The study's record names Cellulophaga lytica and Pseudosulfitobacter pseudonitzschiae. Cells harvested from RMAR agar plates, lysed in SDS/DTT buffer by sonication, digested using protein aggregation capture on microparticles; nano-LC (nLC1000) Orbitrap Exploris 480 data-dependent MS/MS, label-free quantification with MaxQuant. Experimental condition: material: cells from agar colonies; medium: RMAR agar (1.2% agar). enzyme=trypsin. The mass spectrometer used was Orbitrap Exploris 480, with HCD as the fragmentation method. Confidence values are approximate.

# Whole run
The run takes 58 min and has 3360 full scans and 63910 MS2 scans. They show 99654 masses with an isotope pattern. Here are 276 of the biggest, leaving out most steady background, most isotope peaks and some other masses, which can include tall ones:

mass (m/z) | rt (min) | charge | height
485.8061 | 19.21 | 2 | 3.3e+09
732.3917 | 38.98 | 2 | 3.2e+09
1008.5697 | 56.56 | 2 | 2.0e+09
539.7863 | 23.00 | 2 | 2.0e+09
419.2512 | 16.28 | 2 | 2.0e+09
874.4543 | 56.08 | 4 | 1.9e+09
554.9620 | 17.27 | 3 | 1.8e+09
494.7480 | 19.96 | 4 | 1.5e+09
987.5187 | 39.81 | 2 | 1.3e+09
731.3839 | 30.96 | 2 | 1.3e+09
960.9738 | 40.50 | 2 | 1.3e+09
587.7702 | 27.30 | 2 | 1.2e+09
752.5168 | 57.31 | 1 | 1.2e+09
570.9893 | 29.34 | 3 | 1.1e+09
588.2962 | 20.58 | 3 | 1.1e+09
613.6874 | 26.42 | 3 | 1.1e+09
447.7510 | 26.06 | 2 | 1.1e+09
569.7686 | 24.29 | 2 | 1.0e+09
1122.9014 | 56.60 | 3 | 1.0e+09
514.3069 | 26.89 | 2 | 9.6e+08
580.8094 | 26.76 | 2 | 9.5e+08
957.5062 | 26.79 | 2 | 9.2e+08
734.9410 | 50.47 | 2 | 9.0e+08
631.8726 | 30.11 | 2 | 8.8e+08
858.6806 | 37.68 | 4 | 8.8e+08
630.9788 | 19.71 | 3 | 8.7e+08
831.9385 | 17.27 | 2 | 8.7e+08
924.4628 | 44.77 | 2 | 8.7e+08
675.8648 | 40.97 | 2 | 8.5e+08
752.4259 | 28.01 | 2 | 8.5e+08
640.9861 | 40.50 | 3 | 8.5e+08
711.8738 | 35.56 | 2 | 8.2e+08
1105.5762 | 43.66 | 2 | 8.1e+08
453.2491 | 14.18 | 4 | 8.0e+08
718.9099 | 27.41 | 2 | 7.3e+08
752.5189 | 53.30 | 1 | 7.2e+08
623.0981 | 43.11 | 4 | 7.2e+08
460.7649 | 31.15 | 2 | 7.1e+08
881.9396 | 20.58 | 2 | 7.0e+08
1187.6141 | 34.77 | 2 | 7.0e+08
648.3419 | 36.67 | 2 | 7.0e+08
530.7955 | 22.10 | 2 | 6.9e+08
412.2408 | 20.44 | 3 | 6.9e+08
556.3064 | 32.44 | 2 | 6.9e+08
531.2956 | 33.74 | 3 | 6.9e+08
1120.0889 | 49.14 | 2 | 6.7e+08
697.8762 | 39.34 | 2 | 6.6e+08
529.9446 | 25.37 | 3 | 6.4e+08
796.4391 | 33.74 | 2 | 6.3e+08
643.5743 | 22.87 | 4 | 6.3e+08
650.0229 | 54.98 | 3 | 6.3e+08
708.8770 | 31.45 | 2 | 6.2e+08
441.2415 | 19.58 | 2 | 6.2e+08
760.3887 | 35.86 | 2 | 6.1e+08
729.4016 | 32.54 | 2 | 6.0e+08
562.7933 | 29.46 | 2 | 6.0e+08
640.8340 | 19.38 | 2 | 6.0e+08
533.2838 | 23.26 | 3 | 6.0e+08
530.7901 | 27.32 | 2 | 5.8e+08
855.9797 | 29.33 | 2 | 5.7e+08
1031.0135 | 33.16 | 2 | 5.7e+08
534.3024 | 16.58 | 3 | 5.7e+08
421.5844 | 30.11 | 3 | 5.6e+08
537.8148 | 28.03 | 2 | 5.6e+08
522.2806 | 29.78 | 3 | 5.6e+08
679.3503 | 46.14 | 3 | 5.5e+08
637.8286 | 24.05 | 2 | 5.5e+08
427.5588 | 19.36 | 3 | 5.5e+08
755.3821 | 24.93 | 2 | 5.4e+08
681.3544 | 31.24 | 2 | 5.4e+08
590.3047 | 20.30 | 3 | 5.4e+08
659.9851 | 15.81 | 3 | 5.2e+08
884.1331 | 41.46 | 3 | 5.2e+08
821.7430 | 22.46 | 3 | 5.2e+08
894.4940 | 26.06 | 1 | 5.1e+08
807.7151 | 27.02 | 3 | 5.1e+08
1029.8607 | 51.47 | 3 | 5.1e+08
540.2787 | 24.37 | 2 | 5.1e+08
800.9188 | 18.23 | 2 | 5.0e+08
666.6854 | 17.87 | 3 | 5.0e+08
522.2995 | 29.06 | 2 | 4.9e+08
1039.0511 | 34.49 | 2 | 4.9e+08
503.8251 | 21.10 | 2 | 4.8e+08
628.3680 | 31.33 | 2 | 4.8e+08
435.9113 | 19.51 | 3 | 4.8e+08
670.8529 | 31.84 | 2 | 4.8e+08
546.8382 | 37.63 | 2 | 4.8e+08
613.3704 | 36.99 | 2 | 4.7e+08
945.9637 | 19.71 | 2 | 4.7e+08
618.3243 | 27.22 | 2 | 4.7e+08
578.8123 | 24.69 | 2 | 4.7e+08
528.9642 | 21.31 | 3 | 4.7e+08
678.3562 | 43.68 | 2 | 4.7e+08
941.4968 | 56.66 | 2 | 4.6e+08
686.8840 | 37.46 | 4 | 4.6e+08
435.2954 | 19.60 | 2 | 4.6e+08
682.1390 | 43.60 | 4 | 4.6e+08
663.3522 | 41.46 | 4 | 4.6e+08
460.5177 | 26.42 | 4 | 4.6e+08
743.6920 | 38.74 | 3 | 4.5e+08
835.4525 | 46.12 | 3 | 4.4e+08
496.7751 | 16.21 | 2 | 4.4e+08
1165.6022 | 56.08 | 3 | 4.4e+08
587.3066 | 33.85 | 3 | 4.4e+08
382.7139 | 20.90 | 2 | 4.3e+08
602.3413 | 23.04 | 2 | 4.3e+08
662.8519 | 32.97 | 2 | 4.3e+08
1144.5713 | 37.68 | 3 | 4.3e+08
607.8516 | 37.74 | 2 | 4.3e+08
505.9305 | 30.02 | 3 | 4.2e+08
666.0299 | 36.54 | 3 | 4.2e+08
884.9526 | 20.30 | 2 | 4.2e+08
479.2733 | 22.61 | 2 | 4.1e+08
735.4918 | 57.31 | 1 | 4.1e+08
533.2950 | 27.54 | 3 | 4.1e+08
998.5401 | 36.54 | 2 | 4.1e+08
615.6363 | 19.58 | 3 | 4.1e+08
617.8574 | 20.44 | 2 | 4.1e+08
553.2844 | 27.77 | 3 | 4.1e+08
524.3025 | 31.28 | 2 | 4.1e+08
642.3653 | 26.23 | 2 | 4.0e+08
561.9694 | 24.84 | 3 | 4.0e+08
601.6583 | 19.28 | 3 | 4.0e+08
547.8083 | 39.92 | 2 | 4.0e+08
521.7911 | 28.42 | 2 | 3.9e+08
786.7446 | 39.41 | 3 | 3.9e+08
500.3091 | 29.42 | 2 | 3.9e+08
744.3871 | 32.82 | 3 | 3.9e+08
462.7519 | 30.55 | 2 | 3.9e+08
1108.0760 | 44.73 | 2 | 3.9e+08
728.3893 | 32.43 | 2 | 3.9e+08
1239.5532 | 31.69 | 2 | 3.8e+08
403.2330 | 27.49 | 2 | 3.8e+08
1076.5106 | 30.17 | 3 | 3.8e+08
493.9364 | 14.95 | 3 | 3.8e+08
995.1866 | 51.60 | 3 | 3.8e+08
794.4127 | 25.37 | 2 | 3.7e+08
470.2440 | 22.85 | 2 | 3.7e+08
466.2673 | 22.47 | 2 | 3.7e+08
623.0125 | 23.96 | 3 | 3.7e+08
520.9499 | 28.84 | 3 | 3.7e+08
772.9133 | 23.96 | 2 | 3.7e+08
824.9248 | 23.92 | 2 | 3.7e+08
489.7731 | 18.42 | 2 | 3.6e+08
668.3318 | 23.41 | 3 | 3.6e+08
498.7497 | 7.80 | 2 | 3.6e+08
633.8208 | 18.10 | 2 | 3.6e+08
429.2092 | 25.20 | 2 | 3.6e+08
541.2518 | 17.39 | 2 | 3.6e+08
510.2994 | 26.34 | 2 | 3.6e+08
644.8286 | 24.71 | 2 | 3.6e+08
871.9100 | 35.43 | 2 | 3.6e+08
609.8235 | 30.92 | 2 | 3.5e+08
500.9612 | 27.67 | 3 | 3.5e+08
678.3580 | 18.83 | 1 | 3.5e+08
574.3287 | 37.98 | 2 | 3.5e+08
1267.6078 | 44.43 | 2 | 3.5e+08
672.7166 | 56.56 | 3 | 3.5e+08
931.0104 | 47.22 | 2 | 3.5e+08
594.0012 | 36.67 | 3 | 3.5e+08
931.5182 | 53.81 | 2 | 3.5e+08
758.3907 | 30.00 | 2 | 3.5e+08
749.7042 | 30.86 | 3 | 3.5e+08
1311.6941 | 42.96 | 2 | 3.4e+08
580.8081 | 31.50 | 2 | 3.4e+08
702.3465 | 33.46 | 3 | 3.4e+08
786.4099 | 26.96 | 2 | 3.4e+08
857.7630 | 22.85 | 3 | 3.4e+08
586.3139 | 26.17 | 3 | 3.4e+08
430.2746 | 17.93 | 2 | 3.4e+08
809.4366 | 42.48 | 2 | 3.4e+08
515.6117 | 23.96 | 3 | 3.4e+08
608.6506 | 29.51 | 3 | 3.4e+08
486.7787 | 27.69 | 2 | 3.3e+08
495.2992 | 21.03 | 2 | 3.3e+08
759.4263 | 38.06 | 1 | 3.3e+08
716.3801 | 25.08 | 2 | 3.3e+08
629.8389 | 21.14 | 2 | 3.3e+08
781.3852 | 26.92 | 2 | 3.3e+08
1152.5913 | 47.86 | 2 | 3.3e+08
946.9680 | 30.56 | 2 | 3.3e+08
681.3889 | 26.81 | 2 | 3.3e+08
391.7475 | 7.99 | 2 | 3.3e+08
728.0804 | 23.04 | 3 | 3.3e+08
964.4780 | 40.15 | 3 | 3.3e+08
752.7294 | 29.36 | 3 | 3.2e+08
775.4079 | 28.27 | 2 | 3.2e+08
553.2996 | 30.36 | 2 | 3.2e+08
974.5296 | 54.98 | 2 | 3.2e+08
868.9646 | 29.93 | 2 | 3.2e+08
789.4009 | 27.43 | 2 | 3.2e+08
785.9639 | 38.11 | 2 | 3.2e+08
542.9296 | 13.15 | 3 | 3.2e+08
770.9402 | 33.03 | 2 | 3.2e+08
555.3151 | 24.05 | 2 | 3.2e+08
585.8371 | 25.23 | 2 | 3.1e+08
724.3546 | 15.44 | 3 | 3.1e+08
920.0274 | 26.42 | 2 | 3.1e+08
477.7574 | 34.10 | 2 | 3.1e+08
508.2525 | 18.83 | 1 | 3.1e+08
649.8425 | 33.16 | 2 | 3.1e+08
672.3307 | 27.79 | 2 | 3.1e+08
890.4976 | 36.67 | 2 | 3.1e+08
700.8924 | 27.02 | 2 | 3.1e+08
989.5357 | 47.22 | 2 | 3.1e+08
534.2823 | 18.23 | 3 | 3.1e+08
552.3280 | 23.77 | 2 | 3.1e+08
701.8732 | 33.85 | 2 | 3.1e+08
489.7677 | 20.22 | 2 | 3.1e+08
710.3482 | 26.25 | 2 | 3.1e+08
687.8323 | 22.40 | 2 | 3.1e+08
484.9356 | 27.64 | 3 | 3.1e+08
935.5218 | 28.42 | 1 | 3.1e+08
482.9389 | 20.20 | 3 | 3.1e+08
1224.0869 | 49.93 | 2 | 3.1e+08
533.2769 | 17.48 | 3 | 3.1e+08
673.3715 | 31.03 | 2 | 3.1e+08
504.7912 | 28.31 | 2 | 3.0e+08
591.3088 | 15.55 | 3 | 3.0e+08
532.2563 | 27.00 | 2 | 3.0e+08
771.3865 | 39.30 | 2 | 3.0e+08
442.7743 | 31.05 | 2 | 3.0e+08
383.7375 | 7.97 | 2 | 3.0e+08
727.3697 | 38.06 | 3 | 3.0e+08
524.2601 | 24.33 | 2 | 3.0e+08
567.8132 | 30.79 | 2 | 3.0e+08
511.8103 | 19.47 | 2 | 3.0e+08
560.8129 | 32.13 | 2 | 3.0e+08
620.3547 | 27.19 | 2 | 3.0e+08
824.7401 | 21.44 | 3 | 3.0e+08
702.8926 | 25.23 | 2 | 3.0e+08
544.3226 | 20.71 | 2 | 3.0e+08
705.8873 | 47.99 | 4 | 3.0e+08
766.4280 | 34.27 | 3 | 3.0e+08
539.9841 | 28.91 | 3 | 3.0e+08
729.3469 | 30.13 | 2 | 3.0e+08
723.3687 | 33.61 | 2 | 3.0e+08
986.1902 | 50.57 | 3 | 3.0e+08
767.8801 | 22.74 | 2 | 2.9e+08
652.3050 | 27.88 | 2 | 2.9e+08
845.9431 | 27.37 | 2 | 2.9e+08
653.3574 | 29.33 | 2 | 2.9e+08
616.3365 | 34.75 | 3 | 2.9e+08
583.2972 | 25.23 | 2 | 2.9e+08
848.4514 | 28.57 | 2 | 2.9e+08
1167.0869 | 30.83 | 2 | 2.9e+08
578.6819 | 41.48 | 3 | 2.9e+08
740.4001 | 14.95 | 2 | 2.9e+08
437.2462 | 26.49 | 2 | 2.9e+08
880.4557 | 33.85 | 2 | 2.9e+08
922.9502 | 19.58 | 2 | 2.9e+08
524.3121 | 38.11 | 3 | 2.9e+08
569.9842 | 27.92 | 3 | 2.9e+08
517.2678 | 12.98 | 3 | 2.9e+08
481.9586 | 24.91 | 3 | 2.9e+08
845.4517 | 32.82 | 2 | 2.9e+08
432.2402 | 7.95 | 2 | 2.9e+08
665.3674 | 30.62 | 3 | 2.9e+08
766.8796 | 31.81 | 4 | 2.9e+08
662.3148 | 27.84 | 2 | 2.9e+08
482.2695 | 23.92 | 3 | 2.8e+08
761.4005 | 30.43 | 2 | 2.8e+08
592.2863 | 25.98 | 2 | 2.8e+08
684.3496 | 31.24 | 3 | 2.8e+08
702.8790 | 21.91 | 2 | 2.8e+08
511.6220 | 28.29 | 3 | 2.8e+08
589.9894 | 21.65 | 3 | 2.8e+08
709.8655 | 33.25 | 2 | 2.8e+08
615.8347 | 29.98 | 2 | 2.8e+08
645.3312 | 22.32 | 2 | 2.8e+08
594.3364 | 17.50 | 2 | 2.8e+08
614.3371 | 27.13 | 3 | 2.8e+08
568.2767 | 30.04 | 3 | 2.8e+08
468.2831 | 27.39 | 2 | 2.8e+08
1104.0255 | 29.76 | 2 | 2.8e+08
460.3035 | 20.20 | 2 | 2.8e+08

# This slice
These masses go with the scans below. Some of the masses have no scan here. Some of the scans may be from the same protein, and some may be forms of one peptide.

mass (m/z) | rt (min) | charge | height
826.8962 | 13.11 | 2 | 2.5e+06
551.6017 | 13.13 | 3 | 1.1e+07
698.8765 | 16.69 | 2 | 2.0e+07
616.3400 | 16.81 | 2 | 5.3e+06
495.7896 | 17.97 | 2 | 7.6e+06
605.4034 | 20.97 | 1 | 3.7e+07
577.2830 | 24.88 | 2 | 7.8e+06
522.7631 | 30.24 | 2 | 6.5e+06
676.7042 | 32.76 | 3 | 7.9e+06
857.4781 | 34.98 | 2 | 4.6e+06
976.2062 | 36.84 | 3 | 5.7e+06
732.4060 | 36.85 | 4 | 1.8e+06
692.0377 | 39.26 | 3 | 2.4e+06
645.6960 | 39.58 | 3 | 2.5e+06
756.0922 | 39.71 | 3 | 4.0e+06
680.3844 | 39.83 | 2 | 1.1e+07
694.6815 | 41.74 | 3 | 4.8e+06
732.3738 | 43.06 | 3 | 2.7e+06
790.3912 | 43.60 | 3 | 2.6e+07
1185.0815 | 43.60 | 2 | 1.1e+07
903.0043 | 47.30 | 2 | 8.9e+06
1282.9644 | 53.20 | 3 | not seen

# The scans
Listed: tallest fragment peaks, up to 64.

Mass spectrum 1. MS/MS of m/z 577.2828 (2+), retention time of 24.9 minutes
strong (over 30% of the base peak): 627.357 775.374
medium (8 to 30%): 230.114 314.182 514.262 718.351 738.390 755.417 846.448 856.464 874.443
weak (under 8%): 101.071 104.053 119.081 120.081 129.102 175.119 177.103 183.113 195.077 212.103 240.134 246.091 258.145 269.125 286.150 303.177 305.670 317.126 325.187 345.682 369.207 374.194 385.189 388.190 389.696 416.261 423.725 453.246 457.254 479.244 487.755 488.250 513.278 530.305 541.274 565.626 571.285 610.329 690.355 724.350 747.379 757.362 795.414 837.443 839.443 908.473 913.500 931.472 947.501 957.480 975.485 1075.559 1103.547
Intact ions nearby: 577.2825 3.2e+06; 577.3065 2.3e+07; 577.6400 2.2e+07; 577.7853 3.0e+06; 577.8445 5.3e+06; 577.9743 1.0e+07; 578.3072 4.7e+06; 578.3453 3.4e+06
Ion assignments: 724.350 -> y6+, 837.443 -> y7+, 908.473 -> y8+, 246.091 -> b2+, 317.126 -> b3+, 129.102 -> y1-H2O+, 104.053 -> imm. M
Leading candidate: MNALAEDYVK
Match confidence: 0.90
Source protein: DUF885 domain-containing protein (Celly_0996, F0RE63)
Likely also present: ERIDGFGVTQPNIQR/3 at m/z 577.31, with 175.119 -> y1+, 286.150 -> b2+, 303.177 -> y2+, 416.261 -> y3+, 514.262 -> b4+, 530.305 -> y4+, 571.285 -> b5+, 627.357 -> y5+, 718.351 -> b6+, 755.417 -> y6+, 775.374 -> b7+, 856.464 -> y7+, 874.443 -> b8+, 975.485 -> b9+, 1103.547 -> b10+

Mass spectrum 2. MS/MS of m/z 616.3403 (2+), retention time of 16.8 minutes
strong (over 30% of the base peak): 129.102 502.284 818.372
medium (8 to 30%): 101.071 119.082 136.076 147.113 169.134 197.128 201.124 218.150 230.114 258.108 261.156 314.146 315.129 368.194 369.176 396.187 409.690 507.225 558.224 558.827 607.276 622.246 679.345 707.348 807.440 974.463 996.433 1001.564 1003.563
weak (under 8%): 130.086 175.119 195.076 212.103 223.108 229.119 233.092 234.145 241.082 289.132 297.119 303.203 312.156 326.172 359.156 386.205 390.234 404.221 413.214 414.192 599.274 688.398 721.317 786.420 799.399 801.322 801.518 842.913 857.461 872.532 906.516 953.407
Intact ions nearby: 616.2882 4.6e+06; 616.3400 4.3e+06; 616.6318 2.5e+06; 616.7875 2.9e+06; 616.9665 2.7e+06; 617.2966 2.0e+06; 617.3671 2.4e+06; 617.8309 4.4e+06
Ion assignments: 147.113 -> y1+, 218.150 -> y2+, 679.345 -> y7+, 807.440 -> y8+, 404.221 -> y8++, 906.516 -> y9+, 1003.563 -> y10+, 502.284 -> y10++, 558.827 -> y11++, 229.119 -> b2+, 326.172 -> b3+, 129.102 -> y1-H2O+, 130.086 -> y1-NH3+, 201.124 -> a2+
Leading candidate: DLPVKGSSMVAK
Match confidence: 0.99
Source protein: PhnA protein (Celly_2646, F0R9W8)
Likely also present: QEGVPVDMDNK/2 at m/z 616.29, with 258.108 -> b2+, 261.156 -> y2+, 315.129 -> b3+, 507.225 -> y4+, 721.317 -> y6+, 818.372 -> y7+, 974.463 -> y9+

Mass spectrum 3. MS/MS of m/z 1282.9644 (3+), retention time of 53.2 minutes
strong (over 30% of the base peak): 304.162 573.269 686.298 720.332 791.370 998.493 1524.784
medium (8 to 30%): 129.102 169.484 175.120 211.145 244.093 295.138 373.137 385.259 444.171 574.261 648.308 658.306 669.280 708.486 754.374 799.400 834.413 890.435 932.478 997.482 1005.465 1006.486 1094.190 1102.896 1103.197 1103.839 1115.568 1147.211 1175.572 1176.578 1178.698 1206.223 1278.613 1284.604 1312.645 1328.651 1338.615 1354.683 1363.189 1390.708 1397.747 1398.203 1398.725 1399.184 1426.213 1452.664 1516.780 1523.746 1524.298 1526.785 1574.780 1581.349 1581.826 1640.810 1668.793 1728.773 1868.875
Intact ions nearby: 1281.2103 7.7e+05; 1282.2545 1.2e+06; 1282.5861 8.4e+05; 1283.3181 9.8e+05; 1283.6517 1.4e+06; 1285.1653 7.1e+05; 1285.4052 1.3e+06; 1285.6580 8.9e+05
Ion assignments: 175.120 -> y1+, 304.162 -> y2+, 573.269 -> y5+, 720.332 -> y6+, 791.370 -> y7+, 890.435 -> y8+, 1005.465 -> y9+, 1175.572 -> y11+, 1338.615 -> y12+, 1452.664 -> y13+, 648.308 -> b5+, 834.413 -> b7+, 997.482 -> b8+, 1354.683 -> b11+, 998.493 -> b8+ isotope, 1176.578 -> y11+ isotope
Leading candidate: GWKEFSVYPLFSPQSLIAEGSANYGIDVAFPGDER
Match confidence: 0.90
Source protein: DUF885 domain-containing protein (Celly_0996, F0RE63)

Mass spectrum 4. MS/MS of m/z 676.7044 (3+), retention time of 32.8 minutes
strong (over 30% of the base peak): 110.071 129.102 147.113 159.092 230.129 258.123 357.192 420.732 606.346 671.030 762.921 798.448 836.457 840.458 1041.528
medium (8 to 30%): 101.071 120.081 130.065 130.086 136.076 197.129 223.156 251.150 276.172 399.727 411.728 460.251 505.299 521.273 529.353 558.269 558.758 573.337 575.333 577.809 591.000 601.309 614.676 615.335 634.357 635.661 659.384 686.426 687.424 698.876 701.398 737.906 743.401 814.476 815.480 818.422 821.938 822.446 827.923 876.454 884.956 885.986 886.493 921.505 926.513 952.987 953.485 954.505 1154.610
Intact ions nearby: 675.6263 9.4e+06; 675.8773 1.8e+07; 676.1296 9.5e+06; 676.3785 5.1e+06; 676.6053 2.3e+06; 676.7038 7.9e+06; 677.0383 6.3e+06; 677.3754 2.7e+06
Ion assignments: 147.113 -> y1+, 505.299 -> y5+, 606.346 -> y6+, 743.401 -> y7+, 840.458 -> y8+, 420.732 -> y8++, 954.505 -> y9+, 1041.528 -> y10+, 521.273 -> y10++, 1154.610 -> y11+, 577.809 -> y11++, 634.357 -> y12++, 698.876 -> y13++, 762.921 -> y14++, 836.457 -> y15++, 885.986 -> y16++, 591.000 -> y16+++, 921.505 -> y17++, 614.676 -> y17+++, 258.123 -> b2+, 357.192 -> b3+, 884.956 -> b16++, 129.102 -> y1-H2O+, 130.086 -> y1-NH3+, 822.446 -> y8-H2O+, 411.728 -> y8-H2O++, 615.335 -> b5-NH3+, 876.454 -> b16-NH3++, 230.129 -> a2+, 671.030 -> parent-NH3+++, 276.172 -> internal FK, 110.071 -> imm. H, 120.081 -> imm. F, 159.092 -> imm. W, 886.493 -> y16++ isotope
Leading candidate: WAVFKELLSNPHTASSLK
Match confidence: 0.99
Source protein: DUF885 domain-containing protein (Celly_0996, F0RE63)

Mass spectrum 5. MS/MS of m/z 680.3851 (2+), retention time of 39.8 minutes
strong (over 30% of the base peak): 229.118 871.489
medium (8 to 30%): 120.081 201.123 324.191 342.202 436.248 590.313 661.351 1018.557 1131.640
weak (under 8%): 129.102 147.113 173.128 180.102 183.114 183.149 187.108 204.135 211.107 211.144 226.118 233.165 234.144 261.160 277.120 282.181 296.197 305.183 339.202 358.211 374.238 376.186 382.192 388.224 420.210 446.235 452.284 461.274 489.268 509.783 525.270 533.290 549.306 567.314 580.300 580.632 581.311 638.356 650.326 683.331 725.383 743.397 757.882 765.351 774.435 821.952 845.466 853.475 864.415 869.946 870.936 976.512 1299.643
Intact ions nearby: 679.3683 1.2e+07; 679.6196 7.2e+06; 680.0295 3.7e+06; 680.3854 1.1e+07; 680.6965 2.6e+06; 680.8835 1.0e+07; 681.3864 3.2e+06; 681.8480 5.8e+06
Ion assignments: 147.113 -> y1+, 234.144 -> y2+, 305.183 -> y3+, 420.210 -> y4+, 533.290 -> y5+, 590.313 -> y6+, 661.351 -> y7+, 774.435 -> y8+, 871.489 -> y9+, 436.248 -> y9++, 1018.557 -> y10+, 509.783 -> y10++, 1131.640 -> y11+, 229.118 -> b2+, 342.202 -> b3+, 489.268 -> b4+, 129.102 -> y1-H2O+, 853.475 -> y9-H2O+, 211.107 -> b2-H2O+, 324.191 -> b3-H2O+, 201.123 -> a2+, 461.274 -> a4+, 183.149 -> internal PI-CO, 211.144 -> internal PI, 233.165 -> internal LF-CO, 261.160 -> internal LF, 282.181 -> internal PIA, 339.202 -> internal PIAG, 358.211 -> internal LFP, 452.284 -> internal PIAGL, 567.314 -> internal PIAGLD, 120.081 -> imm. F
Leading candidate: EVLFPIAGLDASK
Match confidence: 0.90
Source protein: DUF885 domain-containing protein (Celly_0996, F0RE63)

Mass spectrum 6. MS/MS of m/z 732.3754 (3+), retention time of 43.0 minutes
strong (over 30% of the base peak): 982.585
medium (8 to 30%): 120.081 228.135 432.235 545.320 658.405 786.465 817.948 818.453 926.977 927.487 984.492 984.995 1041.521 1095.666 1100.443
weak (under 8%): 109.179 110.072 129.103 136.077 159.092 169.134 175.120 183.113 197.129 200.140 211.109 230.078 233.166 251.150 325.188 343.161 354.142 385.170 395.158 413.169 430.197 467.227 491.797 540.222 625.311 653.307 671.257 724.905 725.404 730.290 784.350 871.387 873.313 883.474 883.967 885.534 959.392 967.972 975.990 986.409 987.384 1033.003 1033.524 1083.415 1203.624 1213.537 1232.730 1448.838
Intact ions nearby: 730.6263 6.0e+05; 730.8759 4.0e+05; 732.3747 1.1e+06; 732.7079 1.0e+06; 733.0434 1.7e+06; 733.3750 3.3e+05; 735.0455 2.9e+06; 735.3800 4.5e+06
Ion assignments: 175.120 -> y1+, 432.235 -> y3+, 545.320 -> y4+, 658.405 -> y5+, 786.465 -> y6+, 885.534 -> y7+, 982.585 -> y8+, 491.797 -> y8++, 1095.666 -> y9+, 1232.730 -> y10+, 724.905 -> y12++, 817.948 -> y13++, 883.474 -> y14++, 926.977 -> y15++, 984.492 -> y16++, 1041.521 -> y17++, 228.135 -> b2+, 343.161 -> b3+, 430.197 -> b4+, 1100.443 -> b9+, 1213.537 -> b10+, 975.990 -> y16-NH3++, 1033.003 -> y17-NH3++, 211.109 -> b2-NH3+, 413.169 -> b4-NH3+, 730.290 -> b6-NH3+, 1083.415 -> b9-NH3+, 200.140 -> a2+, 169.134 -> internal PV-CO, 197.129 -> internal PV, 230.078 -> internal ND, 251.150 -> internal HI, 325.188 -> internal PVQ, 354.142 -> internal SEH, 467.227 -> internal SEHI, 540.222 -> internal WSEH, 110.072 -> imm. H, 159.092 -> imm. W, 725.404 -> y12++ isotope, 818.453 -> y13++ isotope, 984.995 -> y16++ isotope
Leading candidate: LNDSMWSEHIPVQIIAWR
Match confidence: 0.99
Source protein: PhnA protein (Celly_2646, F0R9W8)

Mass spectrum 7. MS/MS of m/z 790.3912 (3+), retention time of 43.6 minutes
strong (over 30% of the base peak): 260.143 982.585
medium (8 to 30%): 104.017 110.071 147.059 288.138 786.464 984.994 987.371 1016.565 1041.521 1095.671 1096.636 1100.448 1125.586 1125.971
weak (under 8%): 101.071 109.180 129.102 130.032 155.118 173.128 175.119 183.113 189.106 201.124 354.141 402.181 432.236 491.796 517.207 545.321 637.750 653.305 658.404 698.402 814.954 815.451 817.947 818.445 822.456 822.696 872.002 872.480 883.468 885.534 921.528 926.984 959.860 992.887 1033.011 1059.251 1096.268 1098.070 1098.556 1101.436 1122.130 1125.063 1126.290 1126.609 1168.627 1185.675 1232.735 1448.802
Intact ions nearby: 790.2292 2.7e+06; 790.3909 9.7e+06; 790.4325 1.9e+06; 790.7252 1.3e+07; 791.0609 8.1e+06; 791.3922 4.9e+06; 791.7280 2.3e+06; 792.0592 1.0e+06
Relative to scan 6, the neutral mass is about 174.05 Da heavier. Shared peaks include that scan's y8+, y8++, y9+, y10+, y13++, y14++, y15++ and y17++. Shifted by that mass: scan 6's b2+ to 402.181 (b3+ here), b3+ to 517.207 (b4+ here).
Ion assignments: 175.119 -> y1+, 432.236 -> y3+, 545.321 -> y4+, 658.404 -> y5+, 786.464 -> y6+, 885.534 -> y7+, 982.585 -> y8+, 491.796 -> y8++, 1095.671 -> y9+, 1232.735 -> y10+, 1448.802 -> y12+, 817.947 -> y13++, 883.468 -> y14++, 926.984 -> y15++, 1041.521 -> y17++, 1098.070 -> y18++, 288.138 -> b2+, 402.181 -> b3+, 517.207 -> b4+, 637.750 -> b10++, 1033.011 -> y17-NH3++, 147.059 -> a1+, 260.143 -> a2+, 354.141 -> internal SEH, 101.071 -> imm. Q, 110.071 -> imm. H, 818.445 -> y13++ isotope
Leading candidate: C[+71.0371]LNDSMWSEHIPVQIIAWR
Match confidence: 0.90
Source protein: PhnA protein (Celly_2646, F0R9W8)

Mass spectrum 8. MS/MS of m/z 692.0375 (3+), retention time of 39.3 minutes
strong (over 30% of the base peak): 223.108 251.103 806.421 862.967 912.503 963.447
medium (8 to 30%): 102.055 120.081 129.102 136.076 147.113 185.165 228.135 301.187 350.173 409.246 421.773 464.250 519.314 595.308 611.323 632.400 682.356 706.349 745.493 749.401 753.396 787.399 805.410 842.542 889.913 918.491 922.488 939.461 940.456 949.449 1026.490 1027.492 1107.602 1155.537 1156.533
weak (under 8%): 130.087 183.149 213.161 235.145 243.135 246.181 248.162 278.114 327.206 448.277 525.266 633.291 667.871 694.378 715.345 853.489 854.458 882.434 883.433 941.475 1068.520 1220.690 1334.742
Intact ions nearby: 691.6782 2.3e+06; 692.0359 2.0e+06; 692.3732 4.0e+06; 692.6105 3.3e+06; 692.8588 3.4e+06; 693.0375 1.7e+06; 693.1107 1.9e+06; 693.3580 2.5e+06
Ion assignments: 147.113 -> y1+, 246.181 -> y2+, 409.246 -> y3+, 595.308 -> y5+, 694.378 -> y6+, 922.488 -> y8+, 1107.602 -> y10+, 1220.690 -> y11+, 1334.742 -> y12+, 667.871 -> y12++, 749.401 -> y13++, 806.421 -> y14++, 862.967 -> y15++, 912.503 -> y16++, 251.103 -> b2+, 350.173 -> b3+, 129.102 -> y1-H2O+, 130.087 -> y1-NH3+, 854.458 -> y15-NH3++, 682.356 -> b12-NH3++, 223.108 -> a2+, 185.165 -> internal VI-CO, 213.161 -> internal VI, 228.135 -> internal IN, 278.114 -> internal NY, 327.206 -> internal VIN, 136.076 -> imm. Y
Leading candidate: SYVINYNLGKDLVADYVK
Match confidence: 0.99
Source protein: DUF885 domain-containing protein (Celly_0996, F0RE63)

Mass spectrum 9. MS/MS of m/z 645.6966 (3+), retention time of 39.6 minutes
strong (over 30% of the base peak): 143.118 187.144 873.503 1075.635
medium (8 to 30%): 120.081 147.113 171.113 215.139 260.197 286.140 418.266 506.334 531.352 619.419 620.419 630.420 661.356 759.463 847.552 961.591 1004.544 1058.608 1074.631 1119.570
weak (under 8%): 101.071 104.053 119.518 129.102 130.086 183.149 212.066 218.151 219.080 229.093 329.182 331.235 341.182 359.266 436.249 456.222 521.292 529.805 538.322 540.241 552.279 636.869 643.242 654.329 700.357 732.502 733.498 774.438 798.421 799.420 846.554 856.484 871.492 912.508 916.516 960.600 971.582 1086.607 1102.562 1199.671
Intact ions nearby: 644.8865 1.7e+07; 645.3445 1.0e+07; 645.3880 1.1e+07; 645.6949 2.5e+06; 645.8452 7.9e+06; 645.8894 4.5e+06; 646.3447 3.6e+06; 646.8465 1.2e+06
Ion assignments: 147.113 -> y1+, 661.356 -> y7+, 774.438 -> y8+, 871.492 -> y9+, 436.249 -> y9++, 171.113 -> b2+, 916.516 -> b8+, 129.102 -> y1-H2O+, 130.086 -> y1-NH3+, 143.118 -> a2+, 120.081 -> imm. F
Leading candidate: VAFEKEVLFPIAGLDASK at M+1
Match confidence: 0.80
Source protein: DUF885 domain-containing protein (Celly_0996, F0RE63), if the peptide is right

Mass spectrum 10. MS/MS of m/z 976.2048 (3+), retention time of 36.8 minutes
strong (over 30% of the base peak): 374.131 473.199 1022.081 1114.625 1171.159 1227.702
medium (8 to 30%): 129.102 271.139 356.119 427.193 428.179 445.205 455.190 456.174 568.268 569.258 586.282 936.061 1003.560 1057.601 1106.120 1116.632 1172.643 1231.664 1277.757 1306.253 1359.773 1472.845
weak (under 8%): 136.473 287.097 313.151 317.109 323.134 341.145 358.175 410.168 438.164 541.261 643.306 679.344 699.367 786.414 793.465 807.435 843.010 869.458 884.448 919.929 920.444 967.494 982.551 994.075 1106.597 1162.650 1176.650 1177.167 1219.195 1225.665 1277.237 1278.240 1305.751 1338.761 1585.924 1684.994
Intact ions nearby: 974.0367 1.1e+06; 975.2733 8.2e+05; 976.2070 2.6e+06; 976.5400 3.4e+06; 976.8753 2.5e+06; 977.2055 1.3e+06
Compared with scan 2, the neutral mass is about 1694.93 Da heavier. The peaks in common include that scan's y7+, y8+ and y10+.
Ion assignments: 679.344 -> y7+, 807.435 -> y8+, 1003.560 -> y10+, 1116.632 -> y11+, 1231.664 -> y12+, 1359.773 -> y13+, 1472.845 -> y14+, 1585.924 -> y15+, 793.465 -> y15++, 1684.994 -> y16+, 843.010 -> y16++, 936.061 -> y18++, 1022.081 -> y20++, 1057.601 -> y21++, 1114.625 -> y22++, 1171.159 -> y23++, 1227.702 -> y24++, 1277.237 -> y25++, 1305.751 -> y26++, 317.109 -> b3+, 374.131 -> b4+, 473.199 -> b5+, 586.282 -> b6+, 699.367 -> b7+, 884.448 -> b9+, 129.102 -> y1-H2O+, 1106.120 -> y22-NH3++, 1162.650 -> y23-NH3++, 1219.195 -> y24-NH3++, 356.119 -> b4-H2O+, 455.190 -> b5-H2O+, 456.174 -> b5-NH3+, 568.268 -> b6-H2O+, 569.258 -> b6-NH3+, 445.205 -> a5+, 271.139 -> internal NGV, 1306.253 -> y26++ isotope
Leading candidate: DSNGVIINAGDSVVLIKDLPVKGSSMVAK
Match confidence: 0.99
Source protein: PhnA protein (Celly_2646, F0R9W8)

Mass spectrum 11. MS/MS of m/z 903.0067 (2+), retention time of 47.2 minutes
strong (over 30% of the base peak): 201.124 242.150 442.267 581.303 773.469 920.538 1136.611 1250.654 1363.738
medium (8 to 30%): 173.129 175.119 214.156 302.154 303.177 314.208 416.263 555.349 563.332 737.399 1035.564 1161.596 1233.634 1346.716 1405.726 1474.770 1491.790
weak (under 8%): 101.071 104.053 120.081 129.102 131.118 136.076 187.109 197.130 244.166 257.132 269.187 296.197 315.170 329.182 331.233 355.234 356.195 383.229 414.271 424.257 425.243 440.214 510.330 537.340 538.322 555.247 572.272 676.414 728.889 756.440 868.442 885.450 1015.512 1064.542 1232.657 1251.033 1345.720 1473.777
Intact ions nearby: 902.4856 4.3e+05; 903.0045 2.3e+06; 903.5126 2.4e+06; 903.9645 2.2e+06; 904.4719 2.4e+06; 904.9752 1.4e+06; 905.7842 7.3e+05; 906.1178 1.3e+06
Ion assignments: 175.119 -> y1+, 303.177 -> y2+, 416.263 -> y3+, 563.332 -> y4+, 676.414 -> y5+, 773.469 -> y6+, 920.538 -> y7+, 1035.564 -> y8+, 1136.611 -> y9+, 1250.654 -> y10+, 1363.738 -> y11+, 1491.790 -> y12+, 201.124 -> b2+, 314.208 -> b3+, 442.267 -> b4+, 555.349 -> b5+, 756.440 -> y6-NH3+, 1233.634 -> y10-NH3+, 1345.720 -> y11-H2O+, 1346.716 -> y11-NH3+, 1473.777 -> y12-H2O+, 1474.770 -> y12-NH3+, 737.399 -> y12-H2O++, 296.197 -> b3-H2O+, 424.257 -> b4-H2O+, 425.243 -> b4-NH3+, 537.340 -> b5-H2O+, 538.322 -> b5-NH3+, 868.442 -> b8-NH3+, 1015.512 -> b9-NH3+, 173.129 -> a2+, 414.271 -> a4+, 214.156 -> internal IQ-CO, 242.150 -> internal IQ, 329.182 -> internal INT, 355.234 -> internal LIQ, 356.195 -> internal QIN, 101.071 -> imm. Q, 120.081 -> imm. F
Leading candidate: SLIQINTDFPIFIQR
Match confidence: 0.99
Source protein: DUF885 domain-containing protein (Celly_0996, F0RE63)
Likely also present: GLMVPFPPSSPSMALFK/2 at m/z 903.47, with 302.154 -> b3+, 1064.542 -> y10+, 1161.596 -> y11+, 1405.726 -> y13+

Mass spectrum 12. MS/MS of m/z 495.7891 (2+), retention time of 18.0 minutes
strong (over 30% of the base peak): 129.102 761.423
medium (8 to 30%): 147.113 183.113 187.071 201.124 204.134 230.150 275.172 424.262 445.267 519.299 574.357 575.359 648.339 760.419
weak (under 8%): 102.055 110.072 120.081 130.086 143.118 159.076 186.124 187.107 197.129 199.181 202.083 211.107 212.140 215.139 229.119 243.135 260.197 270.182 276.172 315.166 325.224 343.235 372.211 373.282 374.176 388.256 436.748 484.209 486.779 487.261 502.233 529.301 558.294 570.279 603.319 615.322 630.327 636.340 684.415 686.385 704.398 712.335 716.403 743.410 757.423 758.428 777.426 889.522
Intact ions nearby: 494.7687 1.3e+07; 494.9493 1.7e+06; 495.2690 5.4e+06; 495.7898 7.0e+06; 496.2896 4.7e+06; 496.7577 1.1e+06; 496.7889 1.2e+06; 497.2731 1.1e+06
Ion assignments: 147.113 -> y1+, 204.134 -> y2+, 275.172 -> y3+, 388.256 -> y4+, 519.299 -> y5+, 648.339 -> y6+, 761.423 -> y7+, 889.522 -> y8+, 445.267 -> y8++, 230.150 -> b2+, 343.235 -> b3+, 603.319 -> b5+, 716.403 -> b6+, 129.102 -> y1-H2O+, 130.086 -> y1-NH3+, 186.124 -> y2-H2O+, 187.107 -> y2-NH3+, 630.327 -> y6-H2O+, 743.410 -> y7-H2O+, 372.211 -> y7-H2O++, 436.748 -> y8-NH3++, 212.140 -> b2-H2O+, 325.224 -> b3-H2O+, 486.779 -> parent-H2O++, 215.139 -> internal LE-CO, 243.135 -> internal LE, 374.176 -> internal LEM, 487.261 -> internal LEML, 102.055 -> imm. E
Leading candidate: TKLEMLAGK
Match confidence: 0.99
Source protein: DUF885 domain-containing protein (Celly_0996, F0RE63)

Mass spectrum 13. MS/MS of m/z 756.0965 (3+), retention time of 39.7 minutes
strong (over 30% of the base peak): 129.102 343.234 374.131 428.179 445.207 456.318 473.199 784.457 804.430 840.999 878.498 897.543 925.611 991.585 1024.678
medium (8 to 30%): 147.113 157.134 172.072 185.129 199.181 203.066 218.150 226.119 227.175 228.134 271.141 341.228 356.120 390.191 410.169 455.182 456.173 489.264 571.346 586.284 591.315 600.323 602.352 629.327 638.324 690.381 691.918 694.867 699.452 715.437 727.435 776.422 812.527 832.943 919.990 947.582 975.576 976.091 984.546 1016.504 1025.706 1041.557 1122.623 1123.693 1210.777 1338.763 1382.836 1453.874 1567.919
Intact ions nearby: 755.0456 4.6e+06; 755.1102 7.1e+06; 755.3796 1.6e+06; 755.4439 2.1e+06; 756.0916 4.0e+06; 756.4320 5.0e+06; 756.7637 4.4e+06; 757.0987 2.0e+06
Compared with scan 10, the neutral mass is about 660.32 Da lighter. Recurring here: that scan's b4+, b5+ and b6+. Moved by the same mass: that scan's y8+ to 147.113 (y1+ here), y10+ to 343.234 (y3+ here), y11+ to 456.318 (y4+ here), y12+ to 571.346 (y5+ here), y14+ to 812.527 (y7+ here).
Ion assignments: 147.113 -> y1+, 343.234 -> y3+, 456.318 -> y4+, 571.346 -> y5+, 812.527 -> y7+, 925.611 -> y8+, 1024.678 -> y9+, 1210.777 -> y11+, 1382.836 -> y13+, 691.918 -> y13++, 1453.874 -> y14+, 727.435 -> y14++, 1567.919 -> y15+, 784.457 -> y15++, 840.999 -> y16++, 897.543 -> y17++, 203.066 -> b2+, 374.131 -> b4+, 473.199 -> b5+, 586.284 -> b6+, 129.102 -> y1-H2O+, 356.120 -> b4-H2O+, 456.173 -> b5-NH3+, 445.207 -> a5+, 172.072 -> internal NG, 199.181 -> internal II-CO, 227.175 -> internal II, 228.134 -> internal IN, 271.141 -> internal NGV
Leading candidate: DSNGVIINAGDSVVLIKDLPVK
Match confidence: 0.99
Source protein: PhnA protein (Celly_2646, F0R9W8)
Likely also present: LADKYVNPDKMIYLIVGDAK/3 at m/z 756.08, with 185.129 -> b2+, 218.150 -> y2+, 489.264 -> y5+, 591.315 -> b5+, 602.352 -> y6+, 690.381 -> b6+, 715.437 -> y7+, 804.430 -> b7+, 878.498 -> y8+, 991.585 -> y9+, 1016.504 -> b9+, 1122.623 -> y10+

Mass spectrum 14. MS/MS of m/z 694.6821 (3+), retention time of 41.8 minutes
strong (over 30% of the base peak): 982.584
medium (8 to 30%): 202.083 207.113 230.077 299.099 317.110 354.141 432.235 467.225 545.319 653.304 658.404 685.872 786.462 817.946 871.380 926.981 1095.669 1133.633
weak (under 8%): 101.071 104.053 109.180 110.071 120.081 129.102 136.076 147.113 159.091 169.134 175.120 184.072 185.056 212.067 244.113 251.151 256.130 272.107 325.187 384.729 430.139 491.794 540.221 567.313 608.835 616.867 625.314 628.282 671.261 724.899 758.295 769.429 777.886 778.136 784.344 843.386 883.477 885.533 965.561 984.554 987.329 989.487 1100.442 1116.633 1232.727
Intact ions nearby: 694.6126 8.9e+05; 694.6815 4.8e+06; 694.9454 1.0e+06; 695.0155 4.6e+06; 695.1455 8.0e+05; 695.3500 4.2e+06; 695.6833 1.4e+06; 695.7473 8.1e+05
Relative to scan 6, the neutral mass is about 113.08 Da lighter. Recurring here: scan 6's y7+, y8+, y8++, y9+, y10+, y12++, y13++ and y15++. Shifted by that mass: that scan's b3+ to 230.077 (b2+ here), b4+ to 317.110 (b3+ here), b10+ to 1100.442 (b9+ here).
Ion assignments: 175.120 -> y1+, 432.235 -> y3+, 545.319 -> y4+, 658.404 -> y5+, 786.462 -> y6+, 885.533 -> y7+, 982.584 -> y8+, 491.794 -> y8++, 1095.669 -> y9+, 1232.727 -> y10+, 616.867 -> y10++, 724.899 -> y12++, 817.946 -> y13++, 926.981 -> y15++, 230.077 -> b2+, 317.110 -> b3+, 1100.442 -> b9+, 965.561 -> y8-NH3+, 212.067 -> b2-H2O+, 299.099 -> b3-H2O+, 430.139 -> b4-H2O+, 202.083 -> a2+, 251.151 -> internal HI, 325.187 -> internal PVQ, 354.141 -> internal SEH, 467.225 -> internal SEHI, 540.221 -> internal WSEH, 101.071 -> imm. Q, 104.053 -> imm. M, 110.071 -> imm. H, 159.091 -> imm. W
Leading candidate: NDSMWSEHIPVQIIAWR
Match confidence: 0.99
Source protein: PhnA protein (Celly_2646, F0R9W8)

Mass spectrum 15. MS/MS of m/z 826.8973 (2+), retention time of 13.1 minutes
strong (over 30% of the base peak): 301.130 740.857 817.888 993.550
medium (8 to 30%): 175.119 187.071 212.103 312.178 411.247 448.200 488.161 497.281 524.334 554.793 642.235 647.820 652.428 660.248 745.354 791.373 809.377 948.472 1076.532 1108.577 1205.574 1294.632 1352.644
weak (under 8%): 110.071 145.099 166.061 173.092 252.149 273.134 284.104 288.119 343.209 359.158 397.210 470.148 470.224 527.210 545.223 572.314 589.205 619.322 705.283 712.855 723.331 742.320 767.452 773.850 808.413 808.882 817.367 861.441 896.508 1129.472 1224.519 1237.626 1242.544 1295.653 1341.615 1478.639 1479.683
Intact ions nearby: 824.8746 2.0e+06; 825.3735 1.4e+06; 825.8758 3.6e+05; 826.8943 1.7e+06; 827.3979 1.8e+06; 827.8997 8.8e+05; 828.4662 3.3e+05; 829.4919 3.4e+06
Ion assignments: 175.119 -> y1+, 312.178 -> y2+, 411.247 -> y3+, 524.334 -> y4+, 652.428 -> y5+, 767.452 -> y6+, 896.508 -> y7+, 993.550 -> y8+, 497.281 -> y8++, 1108.577 -> y9+, 554.793 -> y9++, 1237.626 -> y10+, 619.322 -> y10++, 1294.632 -> y11+, 647.820 -> y11++, 740.857 -> y13++, 791.373 -> y14++, 173.092 -> b2+, 359.158 -> b4+, 545.223 -> b6+, 660.248 -> b7+, 1129.472 -> b11+, 1242.544 -> b12+, 1341.615 -> b13+, 212.103 -> b3-H2O+, 527.210 -> b6-H2O+, 642.235 -> b7-H2O+, 1224.519 -> b12-H2O+, 145.099 -> a2+, 817.888 -> parent-H2O++, 187.071 -> internal GE, 288.119 -> internal TGE, 470.224 -> internal PEDK, 110.071 -> imm. H
Leading candidate: ATGEGEDPEDKIVHR
Match confidence: 0.99
Source protein: PhnA protein (Celly_2646, F0R9W8)

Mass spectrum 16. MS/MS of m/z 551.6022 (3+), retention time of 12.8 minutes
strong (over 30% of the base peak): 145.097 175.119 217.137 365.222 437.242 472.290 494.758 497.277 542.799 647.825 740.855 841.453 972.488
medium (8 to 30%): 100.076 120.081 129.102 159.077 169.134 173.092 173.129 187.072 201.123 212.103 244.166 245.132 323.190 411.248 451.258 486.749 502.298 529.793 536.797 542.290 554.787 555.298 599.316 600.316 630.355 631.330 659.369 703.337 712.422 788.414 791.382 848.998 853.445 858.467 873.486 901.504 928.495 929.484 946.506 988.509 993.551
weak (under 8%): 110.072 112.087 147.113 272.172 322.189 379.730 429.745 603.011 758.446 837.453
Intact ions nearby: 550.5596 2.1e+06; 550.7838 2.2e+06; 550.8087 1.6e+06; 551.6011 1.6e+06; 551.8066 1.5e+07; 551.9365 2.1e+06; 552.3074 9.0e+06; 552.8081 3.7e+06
Same neutral mass as scan 15, in a different charge state and at about the same time. Recurring here: that scan's y1+, y3+, y8+, y8++, y9++, y11++, y13++ and y14++.
Ion assignments: 175.119 -> y1+, 411.248 -> y3+, 993.551 -> y8+, 497.277 -> y8++, 554.787 -> y9++, 647.825 -> y11++, 740.855 -> y13++, 791.382 -> y14++, 173.092 -> b2+, 703.337 -> y12-H2O++, 212.103 -> b3-H2O+, 145.097 -> a2+, 110.072 -> imm. H, 112.087 -> imm. R-NH3
Leading candidate: ATGEGEDPEDKIVHR
Match confidence: 0.99
Source protein: PhnA protein (Celly_2646, F0R9W8)

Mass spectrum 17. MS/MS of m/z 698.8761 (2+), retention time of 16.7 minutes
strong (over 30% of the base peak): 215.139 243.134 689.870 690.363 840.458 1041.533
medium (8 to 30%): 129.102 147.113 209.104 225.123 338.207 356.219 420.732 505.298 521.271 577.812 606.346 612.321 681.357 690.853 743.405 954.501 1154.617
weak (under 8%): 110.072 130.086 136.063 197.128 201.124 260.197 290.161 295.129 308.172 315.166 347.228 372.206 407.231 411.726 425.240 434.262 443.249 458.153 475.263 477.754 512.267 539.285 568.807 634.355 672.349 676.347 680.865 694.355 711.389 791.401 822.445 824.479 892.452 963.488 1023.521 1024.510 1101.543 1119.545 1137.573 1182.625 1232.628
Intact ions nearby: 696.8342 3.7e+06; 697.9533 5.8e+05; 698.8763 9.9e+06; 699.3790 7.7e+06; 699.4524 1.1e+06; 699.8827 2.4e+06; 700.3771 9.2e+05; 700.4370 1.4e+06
Against scan 4, the neutral mass is about 631.35 Da lighter. Recurring here: that scan's y8+, y8++, y9+, y10+, y10++, y11+, y11++ and y12++.
Ion assignments: 147.113 -> y1+, 260.197 -> y2+, 347.228 -> y3+, 434.262 -> y4+, 505.298 -> y5+, 606.346 -> y6+, 743.405 -> y7+, 372.206 -> y7++, 840.458 -> y8+, 420.732 -> y8++, 954.501 -> y9+, 477.754 -> y9++, 1041.533 -> y10+, 521.271 -> y10++, 1154.617 -> y11+, 577.812 -> y11++, 634.355 -> y12++, 243.134 -> b2+, 356.219 -> b3+, 443.249 -> b4+, 791.401 -> b7+, 892.452 -> b8+, 963.488 -> b9+, 129.102 -> y1-H2O+, 130.086 -> y1-NH3+, 822.445 -> y8-H2O+, 411.726 -> y8-H2O++, 1023.521 -> y10-H2O+, 1024.510 -> y10-NH3+, 512.267 -> y10-H2O++, 568.807 -> y11-H2O++, 225.123 -> b2-H2O+, 338.207 -> b3-H2O+, 425.240 -> b4-H2O+, 539.285 -> b5-H2O+, 1119.545 -> b11-H2O+, 1232.628 -> b12-H2O+, 215.139 -> a2+, 689.870 -> parent-H2O++, 690.363 -> parent-NH3++, 201.124 -> internal LS, 315.166 -> internal LSN, 110.072 -> imm. H
Leading candidate: ELLSNPHTASSLK
Match confidence: 0.99
Source protein: DUF885 domain-containing protein (Celly_0996, F0RE63)
Likely also present: QSSGDVLVHGVSGR/2 at m/z 699.36, with 475.263 -> y5+, 612.321 -> y6+, 711.389 -> y7+, 824.479 -> y8+, 1182.625 -> y12+

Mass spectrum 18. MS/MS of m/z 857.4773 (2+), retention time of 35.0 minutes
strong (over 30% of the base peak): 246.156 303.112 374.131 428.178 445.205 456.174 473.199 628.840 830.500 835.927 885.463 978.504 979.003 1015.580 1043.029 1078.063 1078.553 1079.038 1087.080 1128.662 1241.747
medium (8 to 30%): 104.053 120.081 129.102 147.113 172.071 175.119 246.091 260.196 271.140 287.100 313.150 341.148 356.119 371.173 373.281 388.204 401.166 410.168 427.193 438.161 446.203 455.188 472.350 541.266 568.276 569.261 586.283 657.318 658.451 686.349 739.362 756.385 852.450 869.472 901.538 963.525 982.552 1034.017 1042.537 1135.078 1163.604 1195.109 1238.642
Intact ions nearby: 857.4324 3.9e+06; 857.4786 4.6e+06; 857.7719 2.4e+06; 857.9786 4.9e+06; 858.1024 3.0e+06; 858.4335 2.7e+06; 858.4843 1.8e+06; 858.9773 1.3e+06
Against scan 13, this peptide measures about 552.33 Da lighter. The peaks in common include that scan's b4+, b5+, b6+ and y1+. Moved by the same mass: that scan's y7+ to 260.196 (y2+ here), y8+ to 373.281 (y3+ here), y9+ to 472.350 (y4+ here), y11+ to 658.451 (y6+ here), y13+ to 830.500 (y8+ here).
Ion assignments: 147.113 -> y1+, 260.196 -> y2+, 373.281 -> y3+, 472.350 -> y4+, 658.451 -> y6+, 830.500 -> y8+, 901.538 -> y9+, 1015.580 -> y10+, 1128.662 -> y11+, 1241.747 -> y12+, 374.131 -> b4+, 473.199 -> b5+, 586.283 -> b6+, 129.102 -> y1-H2O+, 356.119 -> b4-H2O+, 455.188 -> b5-H2O+, 456.174 -> b5-NH3+, 568.276 -> b6-H2O+, 569.261 -> b6-NH3+, 445.205 -> a5+, 271.140 -> internal NGV
Leading candidate: DSNGVIINAGDSVVLIK
Match confidence: 0.99
Source protein: PhnA protein (Celly_2646, F0R9W8)

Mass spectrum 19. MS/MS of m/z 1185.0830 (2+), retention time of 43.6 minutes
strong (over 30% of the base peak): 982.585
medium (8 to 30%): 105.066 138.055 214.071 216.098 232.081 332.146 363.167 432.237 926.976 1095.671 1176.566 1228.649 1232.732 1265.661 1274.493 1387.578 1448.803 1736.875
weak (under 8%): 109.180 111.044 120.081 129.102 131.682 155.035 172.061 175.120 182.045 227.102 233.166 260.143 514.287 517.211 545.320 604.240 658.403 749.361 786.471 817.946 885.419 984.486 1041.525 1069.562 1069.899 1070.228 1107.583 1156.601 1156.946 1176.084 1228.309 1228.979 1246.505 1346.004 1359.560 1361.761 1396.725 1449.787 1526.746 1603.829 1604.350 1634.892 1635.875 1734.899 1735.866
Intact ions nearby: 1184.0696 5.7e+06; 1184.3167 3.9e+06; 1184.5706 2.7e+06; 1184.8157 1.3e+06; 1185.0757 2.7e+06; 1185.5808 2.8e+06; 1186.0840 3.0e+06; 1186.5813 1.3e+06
Same neutral mass as scan 7, in a different charge state and at about the same time. The peaks in common include that scan's y6+, y8+, y9+, y10+, y12+, y13++, y15++ and y17++.
Ion assignments: 175.120 -> y1+, 432.237 -> y3+, 545.320 -> y4+, 658.403 -> y5+, 786.471 -> y6+, 982.585 -> y8+, 1095.671 -> y9+, 1232.732 -> y10+, 1361.761 -> y11+, 1448.803 -> y12+, 1634.892 -> y13+, 817.946 -> y13++, 926.976 -> y15++, 984.486 -> y16++, 1041.525 -> y17++, 517.211 -> b4+, 604.240 -> b5+, 1274.493 -> b10+, 1387.578 -> b11+, 260.143 -> a2+, 1246.505 -> a10+, 1176.084 -> parent-H2O++, 1176.566 -> parent-NH3++
Leading candidate: C[+71.0371]LNDSMWSEHIPVQIIAWR
Match confidence: 0.90
Source protein: PhnA protein (Celly_2646, F0R9W8)

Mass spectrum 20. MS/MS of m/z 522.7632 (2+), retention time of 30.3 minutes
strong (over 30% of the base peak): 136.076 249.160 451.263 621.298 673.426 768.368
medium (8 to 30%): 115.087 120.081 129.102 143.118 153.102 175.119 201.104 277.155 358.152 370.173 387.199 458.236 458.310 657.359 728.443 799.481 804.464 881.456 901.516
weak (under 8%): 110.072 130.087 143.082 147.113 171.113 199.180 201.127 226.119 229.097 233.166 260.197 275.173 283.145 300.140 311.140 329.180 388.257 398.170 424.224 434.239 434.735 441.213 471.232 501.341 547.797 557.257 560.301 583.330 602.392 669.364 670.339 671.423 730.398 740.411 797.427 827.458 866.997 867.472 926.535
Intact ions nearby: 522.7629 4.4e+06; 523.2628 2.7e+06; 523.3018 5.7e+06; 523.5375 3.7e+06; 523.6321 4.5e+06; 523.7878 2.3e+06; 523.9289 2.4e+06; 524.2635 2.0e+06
Ion assignments: 175.119 -> y1+, 387.199 -> y3+, 458.236 -> y4+, 621.298 -> y5+, 768.368 -> y6+, 881.456 -> y7+, 277.155 -> b2+, 424.224 -> b3+, 370.173 -> y3-NH3+, 441.213 -> y4-NH3+, 249.160 -> a2+, 283.145 -> internal FY-CO, 311.140 -> internal FY, 120.081 -> imm. F, 136.076 -> imm. Y
Leading candidate: YLFYAPDR
Match confidence: 0.99
Source protein: DUF885 domain-containing protein (Celly_0996, F0RE63)

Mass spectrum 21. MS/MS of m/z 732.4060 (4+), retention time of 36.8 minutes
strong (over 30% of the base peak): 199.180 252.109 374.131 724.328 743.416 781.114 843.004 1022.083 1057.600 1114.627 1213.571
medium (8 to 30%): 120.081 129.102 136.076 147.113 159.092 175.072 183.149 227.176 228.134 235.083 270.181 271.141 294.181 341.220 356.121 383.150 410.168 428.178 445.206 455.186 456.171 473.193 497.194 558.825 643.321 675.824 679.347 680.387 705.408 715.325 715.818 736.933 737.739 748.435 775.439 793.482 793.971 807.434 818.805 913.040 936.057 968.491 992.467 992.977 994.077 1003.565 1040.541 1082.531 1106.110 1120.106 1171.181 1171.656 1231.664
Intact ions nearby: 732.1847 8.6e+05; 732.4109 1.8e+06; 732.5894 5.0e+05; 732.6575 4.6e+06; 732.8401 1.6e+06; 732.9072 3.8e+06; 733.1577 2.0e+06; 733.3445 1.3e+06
Same neutral mass as scan 10, in a different charge state and at about the same time. The peaks in common include scan 10's y12+, y15++, y16++, y18++, y20++, y21++, y22++ and y23++.
Ion assignments: 147.113 -> y1+, 679.347 -> y7+, 807.434 -> y8+, 1003.565 -> y10+, 558.825 -> y11++, 1231.664 -> y12+, 680.387 -> y13++, 736.933 -> y14++, 793.482 -> y15++, 843.004 -> y16++, 936.057 -> y18++, 1022.083 -> y20++, 1057.600 -> y21++, 705.408 -> y21+++, 1114.627 -> y22++, 743.416 -> y22+++, 1171.181 -> y23++, 781.114 -> y23+++, 818.805 -> y24+++, 374.131 -> b4+, 473.193 -> b5+, 129.102 -> y1-H2O+, 1106.110 -> y22-NH3++, 356.121 -> b4-H2O+, 455.186 -> b5-H2O+, 456.171 -> b5-NH3+, 175.072 -> a2+, 445.206 -> a5+, 199.180 -> internal II-CO, 227.176 -> internal II, 228.134 -> internal IN, 270.181 -> internal GVI, 271.141 -> internal NGV, 341.220 -> internal IIN
Leading candidate: DSNGVIINAGDSVVLIKDLPVKGSSMVAK
Match confidence: 0.99
Source protein: PhnA protein (Celly_2646, F0R9W8)

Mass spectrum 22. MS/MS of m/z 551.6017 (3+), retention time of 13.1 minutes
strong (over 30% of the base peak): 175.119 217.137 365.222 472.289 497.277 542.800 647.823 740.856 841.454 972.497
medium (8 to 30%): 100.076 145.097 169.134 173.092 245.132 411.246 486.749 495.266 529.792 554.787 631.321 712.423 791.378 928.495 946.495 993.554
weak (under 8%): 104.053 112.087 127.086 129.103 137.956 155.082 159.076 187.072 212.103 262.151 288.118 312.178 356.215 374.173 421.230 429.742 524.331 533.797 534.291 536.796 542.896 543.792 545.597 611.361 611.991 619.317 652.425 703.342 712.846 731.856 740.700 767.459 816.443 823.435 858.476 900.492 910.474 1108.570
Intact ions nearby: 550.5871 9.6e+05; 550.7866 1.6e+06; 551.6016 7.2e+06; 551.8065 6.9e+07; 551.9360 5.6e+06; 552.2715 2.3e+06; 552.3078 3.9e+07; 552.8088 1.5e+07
Same precursor as scan 16 and at about the same time. Shared peaks include scan 16's y1+, y3+, y8+, y8++, y9++, y11++, y13++ and y14++.
Ion assignments: 175.119 -> y1+, 312.178 -> y2+, 411.246 -> y3+, 524.331 -> y4+, 652.425 -> y5+, 767.459 -> y6+, 993.554 -> y8+, 497.277 -> y8++, 1108.570 -> y9+, 554.787 -> y9++, 619.317 -> y10++, 647.823 -> y11++, 740.856 -> y13++, 791.378 -> y14++, 173.092 -> b2+, 703.342 -> y12-H2O++, 731.856 -> y13-H2O++, 155.082 -> b2-H2O+, 212.103 -> b3-H2O+, 145.097 -> a2+, 545.597 -> parent-H2O+++, 288.118 -> internal TGE, 112.087 -> imm. R-NH3
Leading candidate: ATGEGEDPEDKIVHR
Match confidence: 0.99
Source protein: PhnA protein (Celly_2646, F0R9W8)

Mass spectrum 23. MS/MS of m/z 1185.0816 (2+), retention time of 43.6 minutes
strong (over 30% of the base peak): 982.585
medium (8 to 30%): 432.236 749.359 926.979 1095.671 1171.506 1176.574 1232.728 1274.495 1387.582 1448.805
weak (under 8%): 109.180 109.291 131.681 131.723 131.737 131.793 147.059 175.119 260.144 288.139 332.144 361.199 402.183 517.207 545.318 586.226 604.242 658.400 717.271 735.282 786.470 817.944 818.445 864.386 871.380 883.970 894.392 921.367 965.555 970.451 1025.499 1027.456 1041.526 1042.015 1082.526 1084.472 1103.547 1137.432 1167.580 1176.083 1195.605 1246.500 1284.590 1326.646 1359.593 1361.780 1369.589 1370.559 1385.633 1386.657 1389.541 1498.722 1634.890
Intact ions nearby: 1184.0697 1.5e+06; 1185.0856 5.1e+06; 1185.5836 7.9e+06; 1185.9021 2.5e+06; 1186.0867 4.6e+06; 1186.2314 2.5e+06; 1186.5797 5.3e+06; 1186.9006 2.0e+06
Same precursor as scan 19 and at about the same time. Recurring here: that scan's y9+, y10+, y11+, y12+, y13+, y13++, y15++ and y17++.
Ion assignments: 175.119 -> y1+, 361.199 -> y2+, 432.236 -> y3+, 545.318 -> y4+, 658.400 -> y5+, 786.470 -> y6+, 982.585 -> y8+, 1095.671 -> y9+, 1232.728 -> y10+, 1361.780 -> y11+, 1448.805 -> y12+, 1634.890 -> y13+, 817.944 -> y13++, 926.979 -> y15++, 1041.526 -> y17++, 288.139 -> b2+, 402.183 -> b3+, 517.207 -> b4+, 604.242 -> b5+, 735.282 -> b6+, 921.367 -> b7+, 1137.432 -> b9+, 1274.495 -> b10+, 1387.582 -> b11+, 965.555 -> y8-NH3+, 586.226 -> b5-H2O+, 717.271 -> b6-H2O+, 1370.559 -> b11-NH3+, 147.059 -> a1+, 260.144 -> a2+, 1246.500 -> a10+, 1359.593 -> a11+, 1176.083 -> parent-H2O++, 1176.574 -> parent-NH3++, 818.445 -> y13++ isotope
Leading candidate: C[+71.0371]LNDSMWSEHIPVQIIAWR
Match confidence: 0.90
Source protein: PhnA protein (Celly_2646, F0R9W8)

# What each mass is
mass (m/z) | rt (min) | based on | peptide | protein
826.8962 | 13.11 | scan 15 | ATGEGEDPEDKIVHR | PhnA protein (F0R9W8)
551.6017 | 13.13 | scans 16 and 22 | ATGEGEDPEDKIVHR | PhnA protein (F0R9W8)
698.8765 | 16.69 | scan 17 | ELLSNPHTASSLK | DUF885 domain-containing protein (F0RE63)
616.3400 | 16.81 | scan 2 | DLPVKGSSMVAK | PhnA protein (F0R9W8)
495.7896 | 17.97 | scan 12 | TKLEMLAGK | DUF885 domain-containing protein (F0RE63)
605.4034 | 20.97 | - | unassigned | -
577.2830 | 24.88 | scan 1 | MNALAEDYVK | DUF885 domain-containing protein (F0RE63)
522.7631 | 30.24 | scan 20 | YLFYAPDR | DUF885 domain-containing protein (F0RE63)
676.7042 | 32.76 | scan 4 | WAVFKELLSNPHTASSLK | DUF885 domain-containing protein (F0RE63)
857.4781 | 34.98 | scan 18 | DSNGVIINAGDSVVLIK | PhnA protein (F0R9W8)
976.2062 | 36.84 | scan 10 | DSNGVIINAGDSVVLIKDLPVKGSSMVAK | PhnA protein (F0R9W8)
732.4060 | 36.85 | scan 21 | DSNGVIINAGDSVVLIKDLPVKGSSMVAK | PhnA protein (F0R9W8)
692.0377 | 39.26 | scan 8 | SYVINYNLGKDLVADYVK | DUF885 domain-containing protein (F0RE63)
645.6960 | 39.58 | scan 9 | VAFEKEVLFPIAGLDASK at M+1 (uncertain) | DUF885 domain-containing protein (F0RE63), if the peptide is right
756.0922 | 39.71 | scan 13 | DSNGVIINAGDSVVLIKDLPVK | PhnA protein (F0R9W8)
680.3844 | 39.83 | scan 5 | EVLFPIAGLDASK | DUF885 domain-containing protein (F0RE63)
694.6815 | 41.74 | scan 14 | NDSMWSEHIPVQIIAWR | PhnA protein (F0R9W8)
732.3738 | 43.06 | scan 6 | LNDSMWSEHIPVQIIAWR | PhnA protein (F0R9W8)
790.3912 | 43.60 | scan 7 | C[+71.0371]LNDSMWSEHIPVQIIAWR | PhnA protein (F0R9W8)
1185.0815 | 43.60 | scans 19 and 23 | C[+71.0371]LNDSMWSEHIPVQIIAWR | PhnA protein (F0R9W8)
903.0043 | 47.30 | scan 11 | SLIQINTDFPIFIQR | DUF885 domain-containing protein (F0RE63)
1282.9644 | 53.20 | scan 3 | GWKEFSVYPLFSPQSLIAEGSANYGIDVAFPGDER | DUF885 domain-containing protein (F0RE63)

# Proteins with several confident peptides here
- Scans 1, 3, 4, 5, 8, 11, 12, 17 and 20: 9 peptides of DUF885 domain-containing protein (Celly_0996, F0RE63). These scans cover residues 26-35, 111-119, 227-241, 270-304, 310-322, 364-371, 384-401 and 414-431 of its 431 residues. Scan 9 may belong here too.
- Scans 2, 6, 7, 10, 13, 14, 15, 16, 18, 19, 21, 22 and 23: 8 peptides of PhnA protein (Celly_2646, F0R9W8). These scans cover residues 64-82 and 112-155 of its 192 residues.